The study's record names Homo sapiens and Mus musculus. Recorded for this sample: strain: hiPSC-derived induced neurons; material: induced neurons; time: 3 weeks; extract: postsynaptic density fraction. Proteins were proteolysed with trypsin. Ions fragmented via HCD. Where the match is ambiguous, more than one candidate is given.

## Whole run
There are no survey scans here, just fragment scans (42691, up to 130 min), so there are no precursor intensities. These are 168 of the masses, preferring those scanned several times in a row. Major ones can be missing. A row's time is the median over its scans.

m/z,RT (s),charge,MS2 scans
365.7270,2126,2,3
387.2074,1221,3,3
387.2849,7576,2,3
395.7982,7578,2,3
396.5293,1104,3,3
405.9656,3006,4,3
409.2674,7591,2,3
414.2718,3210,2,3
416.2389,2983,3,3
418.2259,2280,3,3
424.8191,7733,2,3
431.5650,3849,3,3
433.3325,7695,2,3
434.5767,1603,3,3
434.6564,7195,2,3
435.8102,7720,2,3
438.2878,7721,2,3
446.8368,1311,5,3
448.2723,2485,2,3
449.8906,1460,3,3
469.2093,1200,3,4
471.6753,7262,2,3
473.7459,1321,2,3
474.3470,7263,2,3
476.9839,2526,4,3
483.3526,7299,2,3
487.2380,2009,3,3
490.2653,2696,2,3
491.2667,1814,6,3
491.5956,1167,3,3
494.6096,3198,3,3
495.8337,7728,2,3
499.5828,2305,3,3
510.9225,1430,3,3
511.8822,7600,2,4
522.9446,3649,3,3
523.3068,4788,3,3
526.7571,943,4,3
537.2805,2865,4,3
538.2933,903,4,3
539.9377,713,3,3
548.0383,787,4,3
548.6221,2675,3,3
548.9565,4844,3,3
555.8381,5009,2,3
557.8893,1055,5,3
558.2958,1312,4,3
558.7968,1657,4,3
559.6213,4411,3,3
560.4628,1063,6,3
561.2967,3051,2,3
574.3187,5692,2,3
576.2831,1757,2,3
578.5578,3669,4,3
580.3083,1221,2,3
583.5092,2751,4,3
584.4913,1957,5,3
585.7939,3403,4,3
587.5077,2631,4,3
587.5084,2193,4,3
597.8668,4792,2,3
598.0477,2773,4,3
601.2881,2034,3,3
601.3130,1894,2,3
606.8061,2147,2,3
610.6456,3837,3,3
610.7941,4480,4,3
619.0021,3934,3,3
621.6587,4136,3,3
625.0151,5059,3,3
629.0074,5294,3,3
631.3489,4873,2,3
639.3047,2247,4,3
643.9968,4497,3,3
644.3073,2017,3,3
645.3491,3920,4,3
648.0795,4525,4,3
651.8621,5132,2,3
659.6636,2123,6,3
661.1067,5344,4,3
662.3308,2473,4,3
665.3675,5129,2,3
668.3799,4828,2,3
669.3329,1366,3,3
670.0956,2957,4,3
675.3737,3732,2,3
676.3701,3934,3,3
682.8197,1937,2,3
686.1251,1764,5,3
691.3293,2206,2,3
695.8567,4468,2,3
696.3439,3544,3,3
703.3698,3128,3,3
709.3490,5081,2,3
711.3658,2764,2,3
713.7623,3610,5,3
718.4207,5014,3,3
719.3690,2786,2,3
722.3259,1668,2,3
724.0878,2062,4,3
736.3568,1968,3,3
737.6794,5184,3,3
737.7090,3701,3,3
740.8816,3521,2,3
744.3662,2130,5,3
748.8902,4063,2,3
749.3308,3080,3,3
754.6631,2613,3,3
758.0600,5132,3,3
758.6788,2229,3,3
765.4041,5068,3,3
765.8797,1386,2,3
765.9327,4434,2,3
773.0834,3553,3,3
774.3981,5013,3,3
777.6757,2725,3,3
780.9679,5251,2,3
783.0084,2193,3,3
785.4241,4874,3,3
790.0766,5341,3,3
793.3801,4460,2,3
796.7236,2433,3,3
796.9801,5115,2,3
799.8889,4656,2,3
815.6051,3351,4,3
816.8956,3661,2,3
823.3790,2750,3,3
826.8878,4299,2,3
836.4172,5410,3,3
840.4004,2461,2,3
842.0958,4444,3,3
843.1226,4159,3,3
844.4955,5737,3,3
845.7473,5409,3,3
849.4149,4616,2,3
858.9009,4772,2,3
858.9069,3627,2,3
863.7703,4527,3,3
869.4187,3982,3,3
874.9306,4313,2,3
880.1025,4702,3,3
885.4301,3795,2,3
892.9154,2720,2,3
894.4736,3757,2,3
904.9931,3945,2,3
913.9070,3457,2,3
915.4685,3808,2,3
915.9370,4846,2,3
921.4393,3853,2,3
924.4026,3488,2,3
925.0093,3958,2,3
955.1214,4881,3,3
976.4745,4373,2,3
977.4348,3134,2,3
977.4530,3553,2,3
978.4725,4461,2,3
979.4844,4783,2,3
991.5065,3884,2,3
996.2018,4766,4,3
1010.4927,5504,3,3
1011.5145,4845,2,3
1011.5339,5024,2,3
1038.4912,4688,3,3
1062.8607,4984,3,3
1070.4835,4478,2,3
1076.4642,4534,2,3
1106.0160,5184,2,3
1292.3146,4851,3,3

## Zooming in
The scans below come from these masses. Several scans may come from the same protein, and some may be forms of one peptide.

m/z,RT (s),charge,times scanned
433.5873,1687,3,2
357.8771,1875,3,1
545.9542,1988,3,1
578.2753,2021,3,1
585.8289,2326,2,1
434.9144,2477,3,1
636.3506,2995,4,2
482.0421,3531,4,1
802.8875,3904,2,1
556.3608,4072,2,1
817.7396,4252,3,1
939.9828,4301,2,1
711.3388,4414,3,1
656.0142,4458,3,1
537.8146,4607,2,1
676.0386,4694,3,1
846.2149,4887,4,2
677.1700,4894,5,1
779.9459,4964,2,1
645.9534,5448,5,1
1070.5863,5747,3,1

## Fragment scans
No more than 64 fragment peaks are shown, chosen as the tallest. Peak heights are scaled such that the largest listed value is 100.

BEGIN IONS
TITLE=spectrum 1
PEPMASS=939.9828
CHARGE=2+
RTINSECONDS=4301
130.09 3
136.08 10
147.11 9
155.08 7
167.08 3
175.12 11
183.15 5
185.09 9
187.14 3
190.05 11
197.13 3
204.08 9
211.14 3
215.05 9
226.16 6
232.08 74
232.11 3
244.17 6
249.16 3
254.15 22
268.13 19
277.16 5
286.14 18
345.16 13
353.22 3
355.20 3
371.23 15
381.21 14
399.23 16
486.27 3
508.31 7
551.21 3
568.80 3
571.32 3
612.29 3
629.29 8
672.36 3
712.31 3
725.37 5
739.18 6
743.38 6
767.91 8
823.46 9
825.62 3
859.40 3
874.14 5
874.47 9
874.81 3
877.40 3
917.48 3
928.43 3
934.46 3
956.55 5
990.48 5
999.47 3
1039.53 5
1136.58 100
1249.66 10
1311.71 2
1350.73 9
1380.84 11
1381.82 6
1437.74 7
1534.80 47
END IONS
What it could be:
  AC(+57.02)IPSTIPTDSEVTFLK	99%
Ion assignments: 130.09 is y1-NH3, 147.11 is y1, 167.08 is PS-H2O internal, 183.15 is IP-CO internal, 185.09 is PS internal, 204.08 is a2, 211.14 is IP internal, 232.08 is b2, 268.13 is PST-H2O internal, 286.14 is PST internal, 345.16 is b3, 399.23 is IPST internal, 508.31 is y4, 568.80 is y10^2, 612.29 is b6-H2O, 725.37 is b7-H2O, 743.38 is b7, 767.91 is y14^2, 823.46 is y7, 1039.53 is y9, 1136.58 is y10, 1249.66 is y11, 1350.73 is y12, 1437.74 is y13, 1534.80 is y14

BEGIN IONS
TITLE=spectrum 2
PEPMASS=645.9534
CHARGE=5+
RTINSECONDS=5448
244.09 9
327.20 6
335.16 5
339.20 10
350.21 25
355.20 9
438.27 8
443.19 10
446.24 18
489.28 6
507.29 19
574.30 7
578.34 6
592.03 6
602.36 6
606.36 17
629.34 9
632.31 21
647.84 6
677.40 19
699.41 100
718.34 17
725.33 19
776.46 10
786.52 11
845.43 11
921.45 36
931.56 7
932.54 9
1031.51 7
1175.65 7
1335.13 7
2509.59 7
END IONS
What it could be:
  VAPAPAAVVPPTGPGM(+15.99)APVPTGVFTDIPISNIR	90%
Ion assignments: 339.20 is b4, 350.21 is y6^2, 355.20 is VPTG internal, 438.27 is PAAVV internal, 489.28 is y4, 507.29 is b6, 578.34 is b7, 602.36 is y5, 629.34 is y11-NH3^2, 677.40 is b8, 699.41 is y6, 776.46 is b9, 1175.65 is y10

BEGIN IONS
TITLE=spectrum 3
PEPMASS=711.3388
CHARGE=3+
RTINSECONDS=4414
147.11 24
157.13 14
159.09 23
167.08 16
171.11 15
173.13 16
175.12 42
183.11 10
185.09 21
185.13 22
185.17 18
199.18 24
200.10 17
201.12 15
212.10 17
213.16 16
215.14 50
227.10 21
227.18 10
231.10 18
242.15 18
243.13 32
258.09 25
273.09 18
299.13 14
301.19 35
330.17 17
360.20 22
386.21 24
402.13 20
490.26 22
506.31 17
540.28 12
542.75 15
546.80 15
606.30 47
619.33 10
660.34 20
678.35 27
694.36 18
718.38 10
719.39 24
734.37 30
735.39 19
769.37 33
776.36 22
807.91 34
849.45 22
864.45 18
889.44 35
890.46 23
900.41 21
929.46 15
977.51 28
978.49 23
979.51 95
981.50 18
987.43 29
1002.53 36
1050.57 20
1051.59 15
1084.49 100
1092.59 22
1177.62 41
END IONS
What it could be:
  TTYQALPC(+57.02)LPSMYGYPNR	90%
Ion assignments: 175.12 is y1, 185.09 is b2-H2O, 386.21 is y3, 542.75 is y9^2, 606.30 is y5, 660.34 is b6-H2O, 678.35 is b6, 769.37 is y6, 900.41 is y7, 987.43 is y8, 1084.49 is y9

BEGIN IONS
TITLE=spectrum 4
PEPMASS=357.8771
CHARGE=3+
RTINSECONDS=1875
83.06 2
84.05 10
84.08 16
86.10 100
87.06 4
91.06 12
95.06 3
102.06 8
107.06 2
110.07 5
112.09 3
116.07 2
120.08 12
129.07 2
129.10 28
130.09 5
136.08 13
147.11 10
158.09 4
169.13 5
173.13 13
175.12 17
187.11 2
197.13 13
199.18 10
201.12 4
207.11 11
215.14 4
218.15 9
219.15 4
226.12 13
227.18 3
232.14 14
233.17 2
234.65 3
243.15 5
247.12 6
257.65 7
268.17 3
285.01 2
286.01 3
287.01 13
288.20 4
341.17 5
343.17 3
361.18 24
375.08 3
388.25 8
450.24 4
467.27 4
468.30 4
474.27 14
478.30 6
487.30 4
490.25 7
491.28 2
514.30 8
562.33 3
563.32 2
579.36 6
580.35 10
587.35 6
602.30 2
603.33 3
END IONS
What it could be:
  ELNKILEGR	99%
Ion assignments: 84.05 is imm E-H2O, 84.08 is imm K-NH3, 86.10 is imm L/I, 87.06 is imm N, 102.06 is a1, 112.09 is imm R-NH3, 158.09 is y1-NH3, 175.12 is y1, 215.14 is a2, 232.14 is y2, 343.17 is y3-H2O, 361.18 is y3, 474.27 is y4, 580.35 is b5-H2O, 587.35 is y5

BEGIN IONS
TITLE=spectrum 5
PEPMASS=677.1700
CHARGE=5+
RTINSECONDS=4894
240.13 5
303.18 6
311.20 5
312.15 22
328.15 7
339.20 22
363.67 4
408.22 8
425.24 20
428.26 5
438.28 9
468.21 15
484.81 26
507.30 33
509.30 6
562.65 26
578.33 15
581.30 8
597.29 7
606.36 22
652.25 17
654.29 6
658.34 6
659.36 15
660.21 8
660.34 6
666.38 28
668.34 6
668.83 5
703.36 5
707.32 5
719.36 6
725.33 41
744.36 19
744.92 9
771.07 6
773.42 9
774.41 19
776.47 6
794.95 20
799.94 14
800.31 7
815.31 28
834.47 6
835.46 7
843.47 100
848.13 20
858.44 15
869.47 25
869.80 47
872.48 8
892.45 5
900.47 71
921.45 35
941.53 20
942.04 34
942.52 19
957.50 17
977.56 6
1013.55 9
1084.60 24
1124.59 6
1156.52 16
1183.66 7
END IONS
Relative to scan 2, the neutral mass is about 156.08 Da heavier. Shared peaks include scan 2's b4, b6, b7 and b9. Moved by the same mass, divided by the ion's charge: scan 2's y6^2 to 428.26 (y7^2 here).
What it could be:
  VAPAPAAVVPPTGPGM(+15.99)APVPTGVFTDIPISNIRR	90%
Ion assignments: 240.13 is APA internal, 339.20 is b4, 408.22 is PAPAA internal, 428.26 is y7^2, 484.81 is y8^2, 507.30 is b6, 562.65 is y15^3, 578.33 is b7, 666.38 is y11^2, 771.07 is y22^3, 776.47 is b9, 794.95 is y14^2, 834.47 is y15-H2O^2, 843.47 is y15^2, 869.47 is y25^3, 941.53 is y17^2, 942.04 is y17^2 13C

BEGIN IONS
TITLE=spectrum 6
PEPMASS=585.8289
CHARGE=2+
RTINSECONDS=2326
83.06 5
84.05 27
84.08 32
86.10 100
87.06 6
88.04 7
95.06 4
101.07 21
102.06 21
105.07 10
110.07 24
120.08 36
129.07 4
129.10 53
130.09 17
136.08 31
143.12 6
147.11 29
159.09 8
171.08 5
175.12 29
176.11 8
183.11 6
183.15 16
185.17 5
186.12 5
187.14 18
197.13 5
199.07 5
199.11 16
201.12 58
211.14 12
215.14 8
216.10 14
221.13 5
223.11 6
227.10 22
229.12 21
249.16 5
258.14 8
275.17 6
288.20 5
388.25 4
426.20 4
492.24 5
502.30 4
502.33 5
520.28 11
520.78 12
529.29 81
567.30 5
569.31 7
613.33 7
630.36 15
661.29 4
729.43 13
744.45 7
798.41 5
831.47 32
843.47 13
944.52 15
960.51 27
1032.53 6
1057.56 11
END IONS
What it could be:
  LPESNQTLLR	99%
Ion assignments: 84.05 is imm E-H2O, 86.10 is imm L/I, 87.06 is imm N, 101.07 is imm Q, 102.06 is imm E, 175.12 is y1, 183.15 is a2, 211.14 is b2, 288.20 is y2, 502.33 is y4, 520.28 is y9-H2O^2, 520.78 is y9-NH3^2, 529.29 is y9^2, 831.47 is y7, 960.51 is y8, 1057.56 is y9

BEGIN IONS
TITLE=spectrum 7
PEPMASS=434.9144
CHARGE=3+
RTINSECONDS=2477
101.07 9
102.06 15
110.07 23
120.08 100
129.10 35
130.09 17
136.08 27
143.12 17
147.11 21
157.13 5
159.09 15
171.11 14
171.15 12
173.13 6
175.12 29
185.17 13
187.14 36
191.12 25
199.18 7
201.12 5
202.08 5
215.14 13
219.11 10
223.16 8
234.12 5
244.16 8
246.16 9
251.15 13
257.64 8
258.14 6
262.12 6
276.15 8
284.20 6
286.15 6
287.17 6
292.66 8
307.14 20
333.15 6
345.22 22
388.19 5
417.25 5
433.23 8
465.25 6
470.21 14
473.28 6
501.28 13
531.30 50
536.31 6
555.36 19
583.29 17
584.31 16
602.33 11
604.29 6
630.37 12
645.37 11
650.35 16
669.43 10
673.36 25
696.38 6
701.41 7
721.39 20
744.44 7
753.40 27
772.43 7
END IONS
What it could be:
  RSSGLTAVWVAR	99%
Ion assignments: 159.09 is imm W, 175.12 is y1, 246.16 is y2, 257.64 is y4-NH3^2, 292.66 is b6-H2O^2, 345.22 is y3, 388.19 is b4, 473.28 is a5, 501.28 is b5, 531.30 is y4, 584.31 is b6-H2O, 602.33 is b6, 630.37 is y5, 645.37 is a7, 673.36 is b7, 701.41 is y6, 744.44 is a8, 772.43 is b8
Likely interfering peptide: IGILYC(+57.02)K (2+, m/z 433.74): 147.11 is y1, 171.11 is b2, 284.20 is b3, 307.14 is y2, 470.21 is y3, 583.29 is y4, 696.38 is y5, 753.40 is y6

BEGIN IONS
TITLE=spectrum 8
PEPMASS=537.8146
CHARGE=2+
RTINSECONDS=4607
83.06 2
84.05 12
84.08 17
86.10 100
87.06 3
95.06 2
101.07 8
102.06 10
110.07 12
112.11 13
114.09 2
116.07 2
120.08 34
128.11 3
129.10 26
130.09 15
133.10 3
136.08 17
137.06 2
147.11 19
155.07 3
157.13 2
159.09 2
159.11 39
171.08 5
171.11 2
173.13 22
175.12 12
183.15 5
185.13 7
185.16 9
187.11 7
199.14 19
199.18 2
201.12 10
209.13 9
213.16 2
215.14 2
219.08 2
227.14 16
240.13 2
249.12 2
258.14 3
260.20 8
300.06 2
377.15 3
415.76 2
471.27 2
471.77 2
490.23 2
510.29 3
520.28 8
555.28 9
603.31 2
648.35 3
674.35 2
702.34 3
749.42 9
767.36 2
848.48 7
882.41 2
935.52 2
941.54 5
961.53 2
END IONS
What it could be:
  (+26.02)-ISVNDFIIK	90%
Ion assignments: 84.08 is imm K-NH3, 86.10 is imm L/I, 87.06 is imm N, 112.11 is a1, 120.08 is imm F, 129.10 is y1-H2O, 130.09 is y1-NH3, 147.11 is y1, 159.11 is SV-CO internal, 187.11 is SV internal, 199.14 is a2, 209.13 is b2-H2O, 227.14 is b2, 260.20 is y2, 377.15 is NDF internal, 490.23 is NDFI internal, 555.28 is b5, 674.35 is a6, 702.34 is b6, 749.42 is y6, 848.48 is y7, 935.52 is y8

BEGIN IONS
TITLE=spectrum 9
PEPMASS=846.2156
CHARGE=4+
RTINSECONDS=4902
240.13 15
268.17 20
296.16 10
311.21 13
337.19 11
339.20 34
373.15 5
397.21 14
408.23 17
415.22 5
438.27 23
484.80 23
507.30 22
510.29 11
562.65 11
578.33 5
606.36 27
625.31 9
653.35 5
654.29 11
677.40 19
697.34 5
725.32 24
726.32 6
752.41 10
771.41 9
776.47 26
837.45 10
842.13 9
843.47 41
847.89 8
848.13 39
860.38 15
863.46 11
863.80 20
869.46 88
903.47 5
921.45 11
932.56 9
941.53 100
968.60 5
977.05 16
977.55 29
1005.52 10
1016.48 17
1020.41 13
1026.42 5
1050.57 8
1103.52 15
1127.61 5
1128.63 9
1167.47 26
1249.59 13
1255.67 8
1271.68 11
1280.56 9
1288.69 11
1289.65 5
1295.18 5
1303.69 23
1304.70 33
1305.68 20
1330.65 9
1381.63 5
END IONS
Same neutral mass as scan 5, at another charge and at about the same time. Shared peaks include scan 5's b6, b7, b9, y8^2, y15^2, y15^3, y17^2 and y25^3.
What it could be:
  VAPAPAAVVPPTGPGM(+15.99)APVPTGVFTDIPISNIRR	90%
Ion assignments: 240.13 is APA internal, 268.17 is b3, 296.16 is PPT internal, 311.21 is a4, 337.19 is APAP internal, 339.20 is b4, 373.15 is PGM(+15.99)A internal, 408.23 is PAPAA internal, 438.27 is PAAVV internal, 484.80 is y8^2, 507.30 is b6, 562.65 is y15^3, 578.33 is b7, 677.40 is b8, 776.47 is b9, 843.47 is y15^2, 869.46 is y25^3, 941.53 is y17^2, 968.60 is y8, 977.05 is y18^2, 977.55 is y18^2 13C, 1050.57 is y19^2, 1127.61 is y21^2, 1295.18 is y25-NH3^2, 1303.69 is y25^2

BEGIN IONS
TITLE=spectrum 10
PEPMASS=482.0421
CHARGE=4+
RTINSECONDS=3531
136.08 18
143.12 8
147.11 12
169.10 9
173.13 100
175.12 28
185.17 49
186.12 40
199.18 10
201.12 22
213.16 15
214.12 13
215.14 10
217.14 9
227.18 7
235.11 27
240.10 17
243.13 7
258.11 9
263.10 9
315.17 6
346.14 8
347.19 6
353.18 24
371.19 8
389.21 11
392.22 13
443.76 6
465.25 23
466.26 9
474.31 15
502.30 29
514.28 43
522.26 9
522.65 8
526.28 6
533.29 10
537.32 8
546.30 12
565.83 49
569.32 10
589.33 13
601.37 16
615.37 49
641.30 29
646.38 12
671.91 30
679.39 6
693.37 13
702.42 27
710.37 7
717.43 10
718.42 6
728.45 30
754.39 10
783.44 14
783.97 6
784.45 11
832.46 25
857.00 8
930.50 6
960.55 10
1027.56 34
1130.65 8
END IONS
What it could be:
  VIEQLLVGLKDKDTVVR	99%
Ion assignments: 175.12 is y1, 185.17 is a2, 213.16 is b2, 353.18 is IEQ-H2O internal, 371.19 is IEQ internal, 474.31 is y4, 537.32 is y9^2, 565.83 is y10^2, 589.33 is y5, 615.37 is y11^2, 671.91 is y12^2, 717.43 is y6, 728.45 is y13^2, 783.97 is y14-NH3^2, 832.46 is y7, 857.00 is y15^2, 960.55 is y8, 1130.65 is y10
Likely interfering peptide: TVNVPFHLALSDK (3+, m/z 480.93): 147.11 is y1, 201.12 is b2, 315.17 is b3, 533.29 is y5, 646.38 is y6, 783.44 is y7, 930.50 is y8, 1027.56 is y9

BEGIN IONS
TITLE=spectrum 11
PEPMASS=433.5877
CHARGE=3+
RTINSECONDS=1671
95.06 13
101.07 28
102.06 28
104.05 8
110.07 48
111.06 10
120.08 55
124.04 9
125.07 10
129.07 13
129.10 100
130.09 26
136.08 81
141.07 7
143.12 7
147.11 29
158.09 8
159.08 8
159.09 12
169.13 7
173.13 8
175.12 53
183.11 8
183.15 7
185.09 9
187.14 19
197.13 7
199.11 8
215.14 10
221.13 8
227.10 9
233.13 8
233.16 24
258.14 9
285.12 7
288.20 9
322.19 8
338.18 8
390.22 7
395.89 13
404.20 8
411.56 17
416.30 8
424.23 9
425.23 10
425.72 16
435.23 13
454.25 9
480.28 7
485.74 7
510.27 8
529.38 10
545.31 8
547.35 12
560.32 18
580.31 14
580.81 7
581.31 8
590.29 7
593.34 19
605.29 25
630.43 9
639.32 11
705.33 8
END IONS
Against scan 6, the neutral mass is about 128.10 Da heavier. Moved by the same mass, divided by the ion's charge: scan 6's y2 to 416.30 (y3 here), y4 to 630.43 (y5 here), y9^2 to 593.34 (y10^2 here).
What it could be:
  LPESNQTLLRK	90%
Ion assignments: 101.07 is imm Q, 102.06 is imm E, 129.10 is y1-H2O, 130.09 is y1-NH3, 147.11 is y1, 183.15 is a2, 395.89 is y10^3, 416.30 is y3, 480.28 is y8^2, 529.38 is y4, 593.34 is y10^2, 630.43 is y5

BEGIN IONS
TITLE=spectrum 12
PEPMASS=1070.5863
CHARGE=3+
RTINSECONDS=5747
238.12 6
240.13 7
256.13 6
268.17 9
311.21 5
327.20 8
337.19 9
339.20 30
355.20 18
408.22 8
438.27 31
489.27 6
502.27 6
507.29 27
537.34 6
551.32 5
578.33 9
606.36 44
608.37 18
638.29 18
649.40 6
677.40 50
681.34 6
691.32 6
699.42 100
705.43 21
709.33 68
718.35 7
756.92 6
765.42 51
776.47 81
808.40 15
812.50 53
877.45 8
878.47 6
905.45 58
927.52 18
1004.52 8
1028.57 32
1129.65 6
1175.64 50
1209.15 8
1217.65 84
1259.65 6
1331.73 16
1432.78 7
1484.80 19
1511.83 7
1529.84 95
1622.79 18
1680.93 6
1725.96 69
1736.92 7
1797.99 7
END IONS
Against scan 2, this peptide measures about 15.99 Da lighter. Recurring here: scan 2's b4, b6, b7, b8, b9, y4, y6 and y10.
What it could be:
  VAPAPAAVVPPTGPGMAPVPTGVFTDIPISNIR	99%
Ion assignments: 238.12 is PTG-H2O internal, 240.13 is APA internal, 256.13 is PTG internal, 268.17 is b3, 311.21 is a4, 337.19 is APAP internal, 339.20 is b4, 355.20 is VPTG internal, 408.22 is PAPAA internal, 438.27 is PAAVV internal, 489.27 is y4, 502.27 is PTGVF internal, 507.29 is b6, 578.33 is b7, 649.40 is a8, 677.40 is b8, 699.42 is y6, 765.42 is y14^2, 776.47 is b9, 812.50 is y7, 927.52 is y8, 1028.57 is y9, 1175.64 is y10, 1209.15 is y24-NH3^2, 1217.65 is y24^2, 1331.73 is y12, 1432.78 is y13, 1484.80 is b17, 1511.83 is y14-H2O, 1529.84 is y14, 1680.93 is b19, 1725.96 is y16

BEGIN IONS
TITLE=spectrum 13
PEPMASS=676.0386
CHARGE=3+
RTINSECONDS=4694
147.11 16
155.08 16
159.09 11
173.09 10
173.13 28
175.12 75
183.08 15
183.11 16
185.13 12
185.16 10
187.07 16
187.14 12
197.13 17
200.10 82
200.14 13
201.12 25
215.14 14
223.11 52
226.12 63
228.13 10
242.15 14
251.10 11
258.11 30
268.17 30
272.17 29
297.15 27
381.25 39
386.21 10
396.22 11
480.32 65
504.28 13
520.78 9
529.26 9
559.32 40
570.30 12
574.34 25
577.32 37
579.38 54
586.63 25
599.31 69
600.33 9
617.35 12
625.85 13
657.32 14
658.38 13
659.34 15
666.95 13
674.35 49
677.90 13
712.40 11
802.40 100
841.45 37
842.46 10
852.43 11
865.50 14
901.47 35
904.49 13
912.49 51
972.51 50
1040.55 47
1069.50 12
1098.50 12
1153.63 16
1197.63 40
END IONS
What it could be:
  SYPGLLVVPQAVQDSSLPR	99%
Ion assignments: 175.12 is y1, 223.11 is a2, 228.13 is y4-NH3^2, 251.10 is b2, 268.17 is PGL internal, 272.17 is y2, 297.15 is PQA internal, 381.25 is PGLL internal, 396.22 is VPQA internal, 480.32 is PGLLV internal, 559.32 is y5, 579.38 is PGLLVV internal, 599.31 is y11^2, 657.32 is y6-NH3, 674.35 is y6, 712.40 is b7-H2O, 802.40 is y7, 901.47 is y8, 972.51 is y9, 1197.63 is y11

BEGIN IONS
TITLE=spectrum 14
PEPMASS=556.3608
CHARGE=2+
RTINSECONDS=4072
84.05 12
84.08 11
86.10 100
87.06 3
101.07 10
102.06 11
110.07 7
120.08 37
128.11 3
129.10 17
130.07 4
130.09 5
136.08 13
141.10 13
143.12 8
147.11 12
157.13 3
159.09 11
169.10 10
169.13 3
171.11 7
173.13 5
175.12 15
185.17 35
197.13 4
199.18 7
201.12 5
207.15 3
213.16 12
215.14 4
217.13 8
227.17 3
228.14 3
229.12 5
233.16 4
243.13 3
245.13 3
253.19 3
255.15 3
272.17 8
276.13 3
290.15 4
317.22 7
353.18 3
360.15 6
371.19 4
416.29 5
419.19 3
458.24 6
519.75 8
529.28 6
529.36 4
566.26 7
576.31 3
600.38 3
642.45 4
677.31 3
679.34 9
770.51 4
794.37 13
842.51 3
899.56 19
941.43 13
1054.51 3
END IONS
What it could be:
  VIEQLLVGLK	99%
Ion assignments: 84.05 is imm E-H2O, 84.08 is imm K-NH3, 86.10 is imm L/I, 101.07 is imm Q, 102.06 is imm E, 129.10 is y1-H2O, 130.09 is y1-NH3, 147.11 is y1, 185.17 is a2, 213.16 is b2, 317.22 is y3, 353.18 is IEQ-H2O internal, 371.19 is IEQ internal, 416.29 is y4, 642.45 is y6, 770.51 is y7, 899.56 is y8

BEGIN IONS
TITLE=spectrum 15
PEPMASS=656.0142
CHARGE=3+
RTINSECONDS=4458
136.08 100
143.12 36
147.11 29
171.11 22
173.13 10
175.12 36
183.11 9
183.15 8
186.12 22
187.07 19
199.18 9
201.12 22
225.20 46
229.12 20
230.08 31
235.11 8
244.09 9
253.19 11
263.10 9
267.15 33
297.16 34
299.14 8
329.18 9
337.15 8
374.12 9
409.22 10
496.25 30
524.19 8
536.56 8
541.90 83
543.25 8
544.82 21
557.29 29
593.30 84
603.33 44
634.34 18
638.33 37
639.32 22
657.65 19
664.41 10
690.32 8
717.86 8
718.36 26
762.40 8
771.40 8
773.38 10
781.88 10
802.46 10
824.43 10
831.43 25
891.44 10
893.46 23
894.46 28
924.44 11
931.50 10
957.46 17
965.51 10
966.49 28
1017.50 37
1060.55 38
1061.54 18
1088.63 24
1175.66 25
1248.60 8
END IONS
What it could be:
  VAFDEEVSPEVVEIFKK via the M+1 peak	80%
Ion assignments: 143.12 is a2, 147.11 is y1, 171.11 is b2, 544.82 is y9^2, 664.41 is y5, 824.43 is y14^2, 1088.63 is y9, 1175.66 is y10

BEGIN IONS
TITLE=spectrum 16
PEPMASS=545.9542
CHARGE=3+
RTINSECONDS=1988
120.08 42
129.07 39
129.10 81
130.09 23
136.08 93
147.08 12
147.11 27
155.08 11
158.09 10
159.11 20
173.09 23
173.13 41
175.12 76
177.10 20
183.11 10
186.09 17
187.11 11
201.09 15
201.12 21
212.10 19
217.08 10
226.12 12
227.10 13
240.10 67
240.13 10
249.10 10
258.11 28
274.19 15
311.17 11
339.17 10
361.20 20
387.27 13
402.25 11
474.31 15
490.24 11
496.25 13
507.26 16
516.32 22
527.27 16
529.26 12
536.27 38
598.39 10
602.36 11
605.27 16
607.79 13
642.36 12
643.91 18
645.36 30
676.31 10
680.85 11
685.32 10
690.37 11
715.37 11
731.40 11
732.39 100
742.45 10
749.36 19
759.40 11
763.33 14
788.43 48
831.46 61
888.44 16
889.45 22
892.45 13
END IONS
What it could be:
  GTPHDQLVGEQTVVR	90%
Ion assignments: 158.09 is y1-NH3, 175.12 is y1, 274.19 is y2, 474.31 is y4, 602.36 is y5, 731.40 is y6, 749.36 is b7, 788.43 is y7

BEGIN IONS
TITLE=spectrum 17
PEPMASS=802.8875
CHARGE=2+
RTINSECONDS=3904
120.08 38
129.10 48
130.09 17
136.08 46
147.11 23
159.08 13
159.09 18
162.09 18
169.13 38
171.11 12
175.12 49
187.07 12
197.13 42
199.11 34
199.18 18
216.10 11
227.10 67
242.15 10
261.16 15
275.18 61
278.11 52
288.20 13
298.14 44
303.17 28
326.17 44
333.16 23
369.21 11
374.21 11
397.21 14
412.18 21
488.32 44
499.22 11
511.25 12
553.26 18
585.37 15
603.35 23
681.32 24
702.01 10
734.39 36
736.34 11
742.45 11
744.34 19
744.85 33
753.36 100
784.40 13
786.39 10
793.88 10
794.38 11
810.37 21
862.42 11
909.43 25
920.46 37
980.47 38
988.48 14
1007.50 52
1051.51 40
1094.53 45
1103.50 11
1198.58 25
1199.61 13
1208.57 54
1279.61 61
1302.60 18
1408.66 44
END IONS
What it could be:
  VPEANSSWMDTVIR	90%
Ion assignments: 159.09 is imm W, 169.13 is a2, 175.12 is y1, 197.13 is b2, 199.11 is PE-CO internal, 227.10 is PE internal, 288.20 is y2, 298.14 is PEA internal, 326.17 is b3, 369.21 is a4, 397.21 is b4, 412.18 is PEAN internal, 488.32 is y4, 499.22 is PEANS internal, 511.25 is b5, 603.35 is y5, 734.39 is y6, 744.85 is y13-NH3^2, 753.36 is y13^2, 793.88 is p-H2O^2, 794.38 is p-NH3^2, 920.46 is y7, 1007.50 is y8, 1094.53 is y9, 1208.57 is y10, 1279.61 is y11, 1408.66 is y12
Likely interfering peptide: YGGMFAAVEGAYENK (2+, m/z 803.87): 147.11 is y1, 261.16 is y2, 278.11 is b3, 553.26 is y4, 681.32 is y6, 810.37 is y7, 909.43 is y8, 980.47 is y9, 1051.51 is y10

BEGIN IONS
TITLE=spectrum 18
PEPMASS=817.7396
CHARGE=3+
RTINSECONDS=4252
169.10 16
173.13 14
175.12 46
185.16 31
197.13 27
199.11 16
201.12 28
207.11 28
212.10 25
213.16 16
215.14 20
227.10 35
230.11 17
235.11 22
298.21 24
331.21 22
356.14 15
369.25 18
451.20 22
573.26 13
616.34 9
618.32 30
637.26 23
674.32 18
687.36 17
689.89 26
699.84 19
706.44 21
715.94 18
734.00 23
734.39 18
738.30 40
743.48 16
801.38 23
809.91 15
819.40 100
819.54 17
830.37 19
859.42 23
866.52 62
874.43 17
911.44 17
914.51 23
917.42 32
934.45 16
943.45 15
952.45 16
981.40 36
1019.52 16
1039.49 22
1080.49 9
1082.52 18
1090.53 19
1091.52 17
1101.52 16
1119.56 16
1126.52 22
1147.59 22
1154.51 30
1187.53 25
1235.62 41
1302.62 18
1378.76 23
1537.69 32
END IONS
What it could be:
  ASALAC(+57.02)LKVPEANSSW(+31.99)MDTVIR	40%
Ion assignments: 175.12 is y1, 212.10 is b3-H2O, 230.11 is b3, 687.36 is b7, 734.39 is y6, 859.42 is b16^2, 874.43 is y15-NH3^2, 914.51 is b9, 934.45 is y7-H2O, 952.45 is y7, 1039.49 is y8, 1082.52 is b20^2, 1126.52 is y9, 1537.69 is y13

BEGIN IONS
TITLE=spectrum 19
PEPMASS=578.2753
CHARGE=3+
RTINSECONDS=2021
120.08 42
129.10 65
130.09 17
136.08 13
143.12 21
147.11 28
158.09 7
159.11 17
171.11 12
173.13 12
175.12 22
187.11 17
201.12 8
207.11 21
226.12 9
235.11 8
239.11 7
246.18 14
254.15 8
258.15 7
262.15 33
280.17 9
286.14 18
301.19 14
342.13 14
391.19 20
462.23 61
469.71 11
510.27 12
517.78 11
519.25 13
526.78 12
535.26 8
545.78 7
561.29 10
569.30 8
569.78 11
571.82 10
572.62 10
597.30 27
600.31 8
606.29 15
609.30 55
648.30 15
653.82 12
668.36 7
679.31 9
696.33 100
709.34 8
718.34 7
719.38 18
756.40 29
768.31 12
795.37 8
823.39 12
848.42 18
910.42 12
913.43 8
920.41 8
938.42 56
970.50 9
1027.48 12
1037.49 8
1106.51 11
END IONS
What it could be:
  AVTHTSPEDVSFAESR	99%
Ion assignments: 120.08 is imm F, 143.12 is a2, 158.09 is y1-NH3, 159.11 is VS-CO internal, 171.11 is b2, 173.13 is VT-CO internal, 175.12 is y1, 187.11 is VS internal, 201.12 is VT internal, 207.11 is SF-CO internal, 235.11 is SF internal, 239.11 is TH internal, 254.15 is b3-H2O, 262.15 is y2, 342.13 is PED internal, 391.19 is y3, 462.23 is y4, 469.71 is b9^2, 510.27 is b5, 519.25 is b10^2, 569.30 is a6, 597.30 is b6, 609.30 is y5, 679.31 is y6-NH3, 696.33 is y6, 823.39 is b8, 910.42 is y8, 920.41 is b9-H2O, 938.42 is b9, 1037.49 is b10, 1106.51 is b11-H2O
Likely interfering peptide: GDIIGVQGNPGK (2+, m/z 577.81): 147.11 is y1, 286.14 is b3, 301.19 is y3, 600.31 is y6, 756.40 is y8

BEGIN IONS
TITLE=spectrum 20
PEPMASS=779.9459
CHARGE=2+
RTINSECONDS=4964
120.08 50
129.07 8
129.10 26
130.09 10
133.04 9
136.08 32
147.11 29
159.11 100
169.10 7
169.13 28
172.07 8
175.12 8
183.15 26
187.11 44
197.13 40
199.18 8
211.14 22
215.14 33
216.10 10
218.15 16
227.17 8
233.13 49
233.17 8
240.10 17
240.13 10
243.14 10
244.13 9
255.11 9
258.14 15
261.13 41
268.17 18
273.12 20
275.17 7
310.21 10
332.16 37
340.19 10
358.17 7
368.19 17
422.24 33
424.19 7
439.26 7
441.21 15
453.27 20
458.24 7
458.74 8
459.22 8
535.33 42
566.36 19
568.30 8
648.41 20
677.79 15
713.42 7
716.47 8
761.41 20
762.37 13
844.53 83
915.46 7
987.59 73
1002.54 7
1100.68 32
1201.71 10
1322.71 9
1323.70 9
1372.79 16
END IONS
What it could be:
  SVGNTIE(+14.02)PVILFQK	90%
Ion assignments: 120.08 is imm F, 129.10 is y1-H2O, 130.09 is y1-NH3, 147.11 is y1, 159.11 is a2, 169.10 is b2-H2O, 169.13 is PV-CO internal, 172.07 is GN internal, 187.11 is b2, 197.13 is PV internal, 199.18 is IL-CO internal, 215.14 is TI internal, 216.10 is NT internal, 227.17 is IL internal, 244.13 is b3, 255.11 is GNT-H2O internal, 258.14 is y2-NH3, 273.12 is GNT internal, 275.17 is y2, 310.21 is PVI internal, 340.19 is E(+14.02)PV internal, 358.17 is b4, 422.24 is y3, 441.21 is b5-H2O, 453.27 is IE(+14.02)PV internal, 459.22 is b5, 535.33 is y4, 648.41 is y5, 844.53 is y7, 987.59 is y8, 1100.68 is y9, 1201.71 is y10, 1372.79 is y12

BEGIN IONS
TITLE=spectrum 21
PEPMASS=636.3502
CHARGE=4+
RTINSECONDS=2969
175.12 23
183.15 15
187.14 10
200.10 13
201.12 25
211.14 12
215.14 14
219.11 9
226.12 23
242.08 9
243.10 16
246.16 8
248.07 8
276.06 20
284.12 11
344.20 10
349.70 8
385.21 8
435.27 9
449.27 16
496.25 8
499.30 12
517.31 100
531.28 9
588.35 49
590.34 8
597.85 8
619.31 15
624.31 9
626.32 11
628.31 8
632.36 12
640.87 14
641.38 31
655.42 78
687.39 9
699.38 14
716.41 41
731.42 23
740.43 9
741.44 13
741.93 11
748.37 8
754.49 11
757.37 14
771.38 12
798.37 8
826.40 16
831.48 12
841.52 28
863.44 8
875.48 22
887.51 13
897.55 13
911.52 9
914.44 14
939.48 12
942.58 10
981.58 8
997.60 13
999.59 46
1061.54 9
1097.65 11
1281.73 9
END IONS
What it could be:
  SLPPHQKVPLPSLSPTM(+15.99)QAGTIAR	99%
Ion assignments: 175.12 is y1, 201.12 is b2, 246.16 is y2, 349.70 is y7-H2O^2, 385.21 is PSLS internal, 499.30 is y5-H2O, 517.31 is y5, 531.28 is y10^2, 588.35 is y6, 590.34 is PHQKV internal, 597.85 is b11^2, 632.36 is b12-H2O^2, 641.38 is b12^2, 687.39 is PPHQKV internal, 699.38 is y7-NH3, 716.41 is y7, 831.48 is b16-H2O^2, 863.44 is y8, 887.51 is b8, 1061.54 is y10, 1097.65 is b10, 1281.73 is b12

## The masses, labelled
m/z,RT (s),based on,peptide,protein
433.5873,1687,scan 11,LPESNQTLLRK,TBCD
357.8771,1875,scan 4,ELNKILEGR,DLAT
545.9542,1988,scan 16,GTPHDQLVGEQTVVR,SBF2
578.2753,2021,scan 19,AVTHTSPEDVSFAESR,TBCD
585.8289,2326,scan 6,LPESNQTLLR,TBCD
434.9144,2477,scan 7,RSSGLTAVWVAR,COPA
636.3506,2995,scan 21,SLPPHQKVPLPSLSPTM(+15.99)QAGTIAR,DLAT
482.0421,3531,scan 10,VIEQLLVGLKDKDTVVR,TBCD
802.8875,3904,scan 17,VPEANSSWMDTVIR,DLAT
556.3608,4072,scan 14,VIEQLLVGLK,TBCD
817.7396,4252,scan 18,ASALAC(+57.02)LKVPEANSSW(+31.99)MDTVIR (only a guess),"DLAT, if the peptide is right"
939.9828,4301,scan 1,AC(+57.02)IPSTIPTDSEVTFLK,SBF2
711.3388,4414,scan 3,TTYQALPC(+57.02)LPSMYGYPNR,COPA
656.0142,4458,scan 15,VAFDEEVSPEVVEIFKK via the M+1 peak (uncertain),"SBF2, if the peptide is right"
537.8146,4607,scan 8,(+26.02)-ISVNDFIIK,DLAT
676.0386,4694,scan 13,SYPGLLVVPQAVQDSSLPR,SBF2
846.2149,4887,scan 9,VAPAPAAVVPPTGPGM(+15.99)APVPTGVFTDIPISNIRR,DLAT
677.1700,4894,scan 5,VAPAPAAVVPPTGPGM(+15.99)APVPTGVFTDIPISNIRR,DLAT
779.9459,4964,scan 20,SVGNTIE(+14.02)PVILFQK,Map1b
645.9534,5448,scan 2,VAPAPAAVVPPTGPGM(+15.99)APVPTGVFTDIPISNIR,DLAT
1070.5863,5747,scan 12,VAPAPAAVVPPTGPGMAPVPTGVFTDIPISNIR,DLAT

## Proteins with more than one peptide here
- Scans 1, 13 and 16: 3 peptides of Myotubularin-related protein 13 (SBF2, Q86WG5). These scans cover residues 929-943, 1152-1170 and 1359-1375 of its 1849 residues. Scan 15 may belong here too.
- Scans 2, 4, 5, 8, 9, 12, 17 and 21: 6 peptides of Dihydrolipoyllysine-residue acetyltransferase component of pyruvate dehydrogenase complex, mitochondrial (DLAT, P10515). These scans cover residues 87-110, 397-430, 463-471, 474-482 and 491-504 of its 647 residues. Scan 18 may belong here too.
- Scans 3 and 7: 2 peptides of Coatomer subunit alpha (COPA, P53621). These scans cover residues 412-423 and 968-985 of its 1224 residues.
- Scans 6, 10, 11, 14 and 19: 5 peptides of Tubulin-specific chaperone D (TBCD, Q9BTW9). These scans cover residues 285-295, 361-377 and 800-815 of its 1192 residues.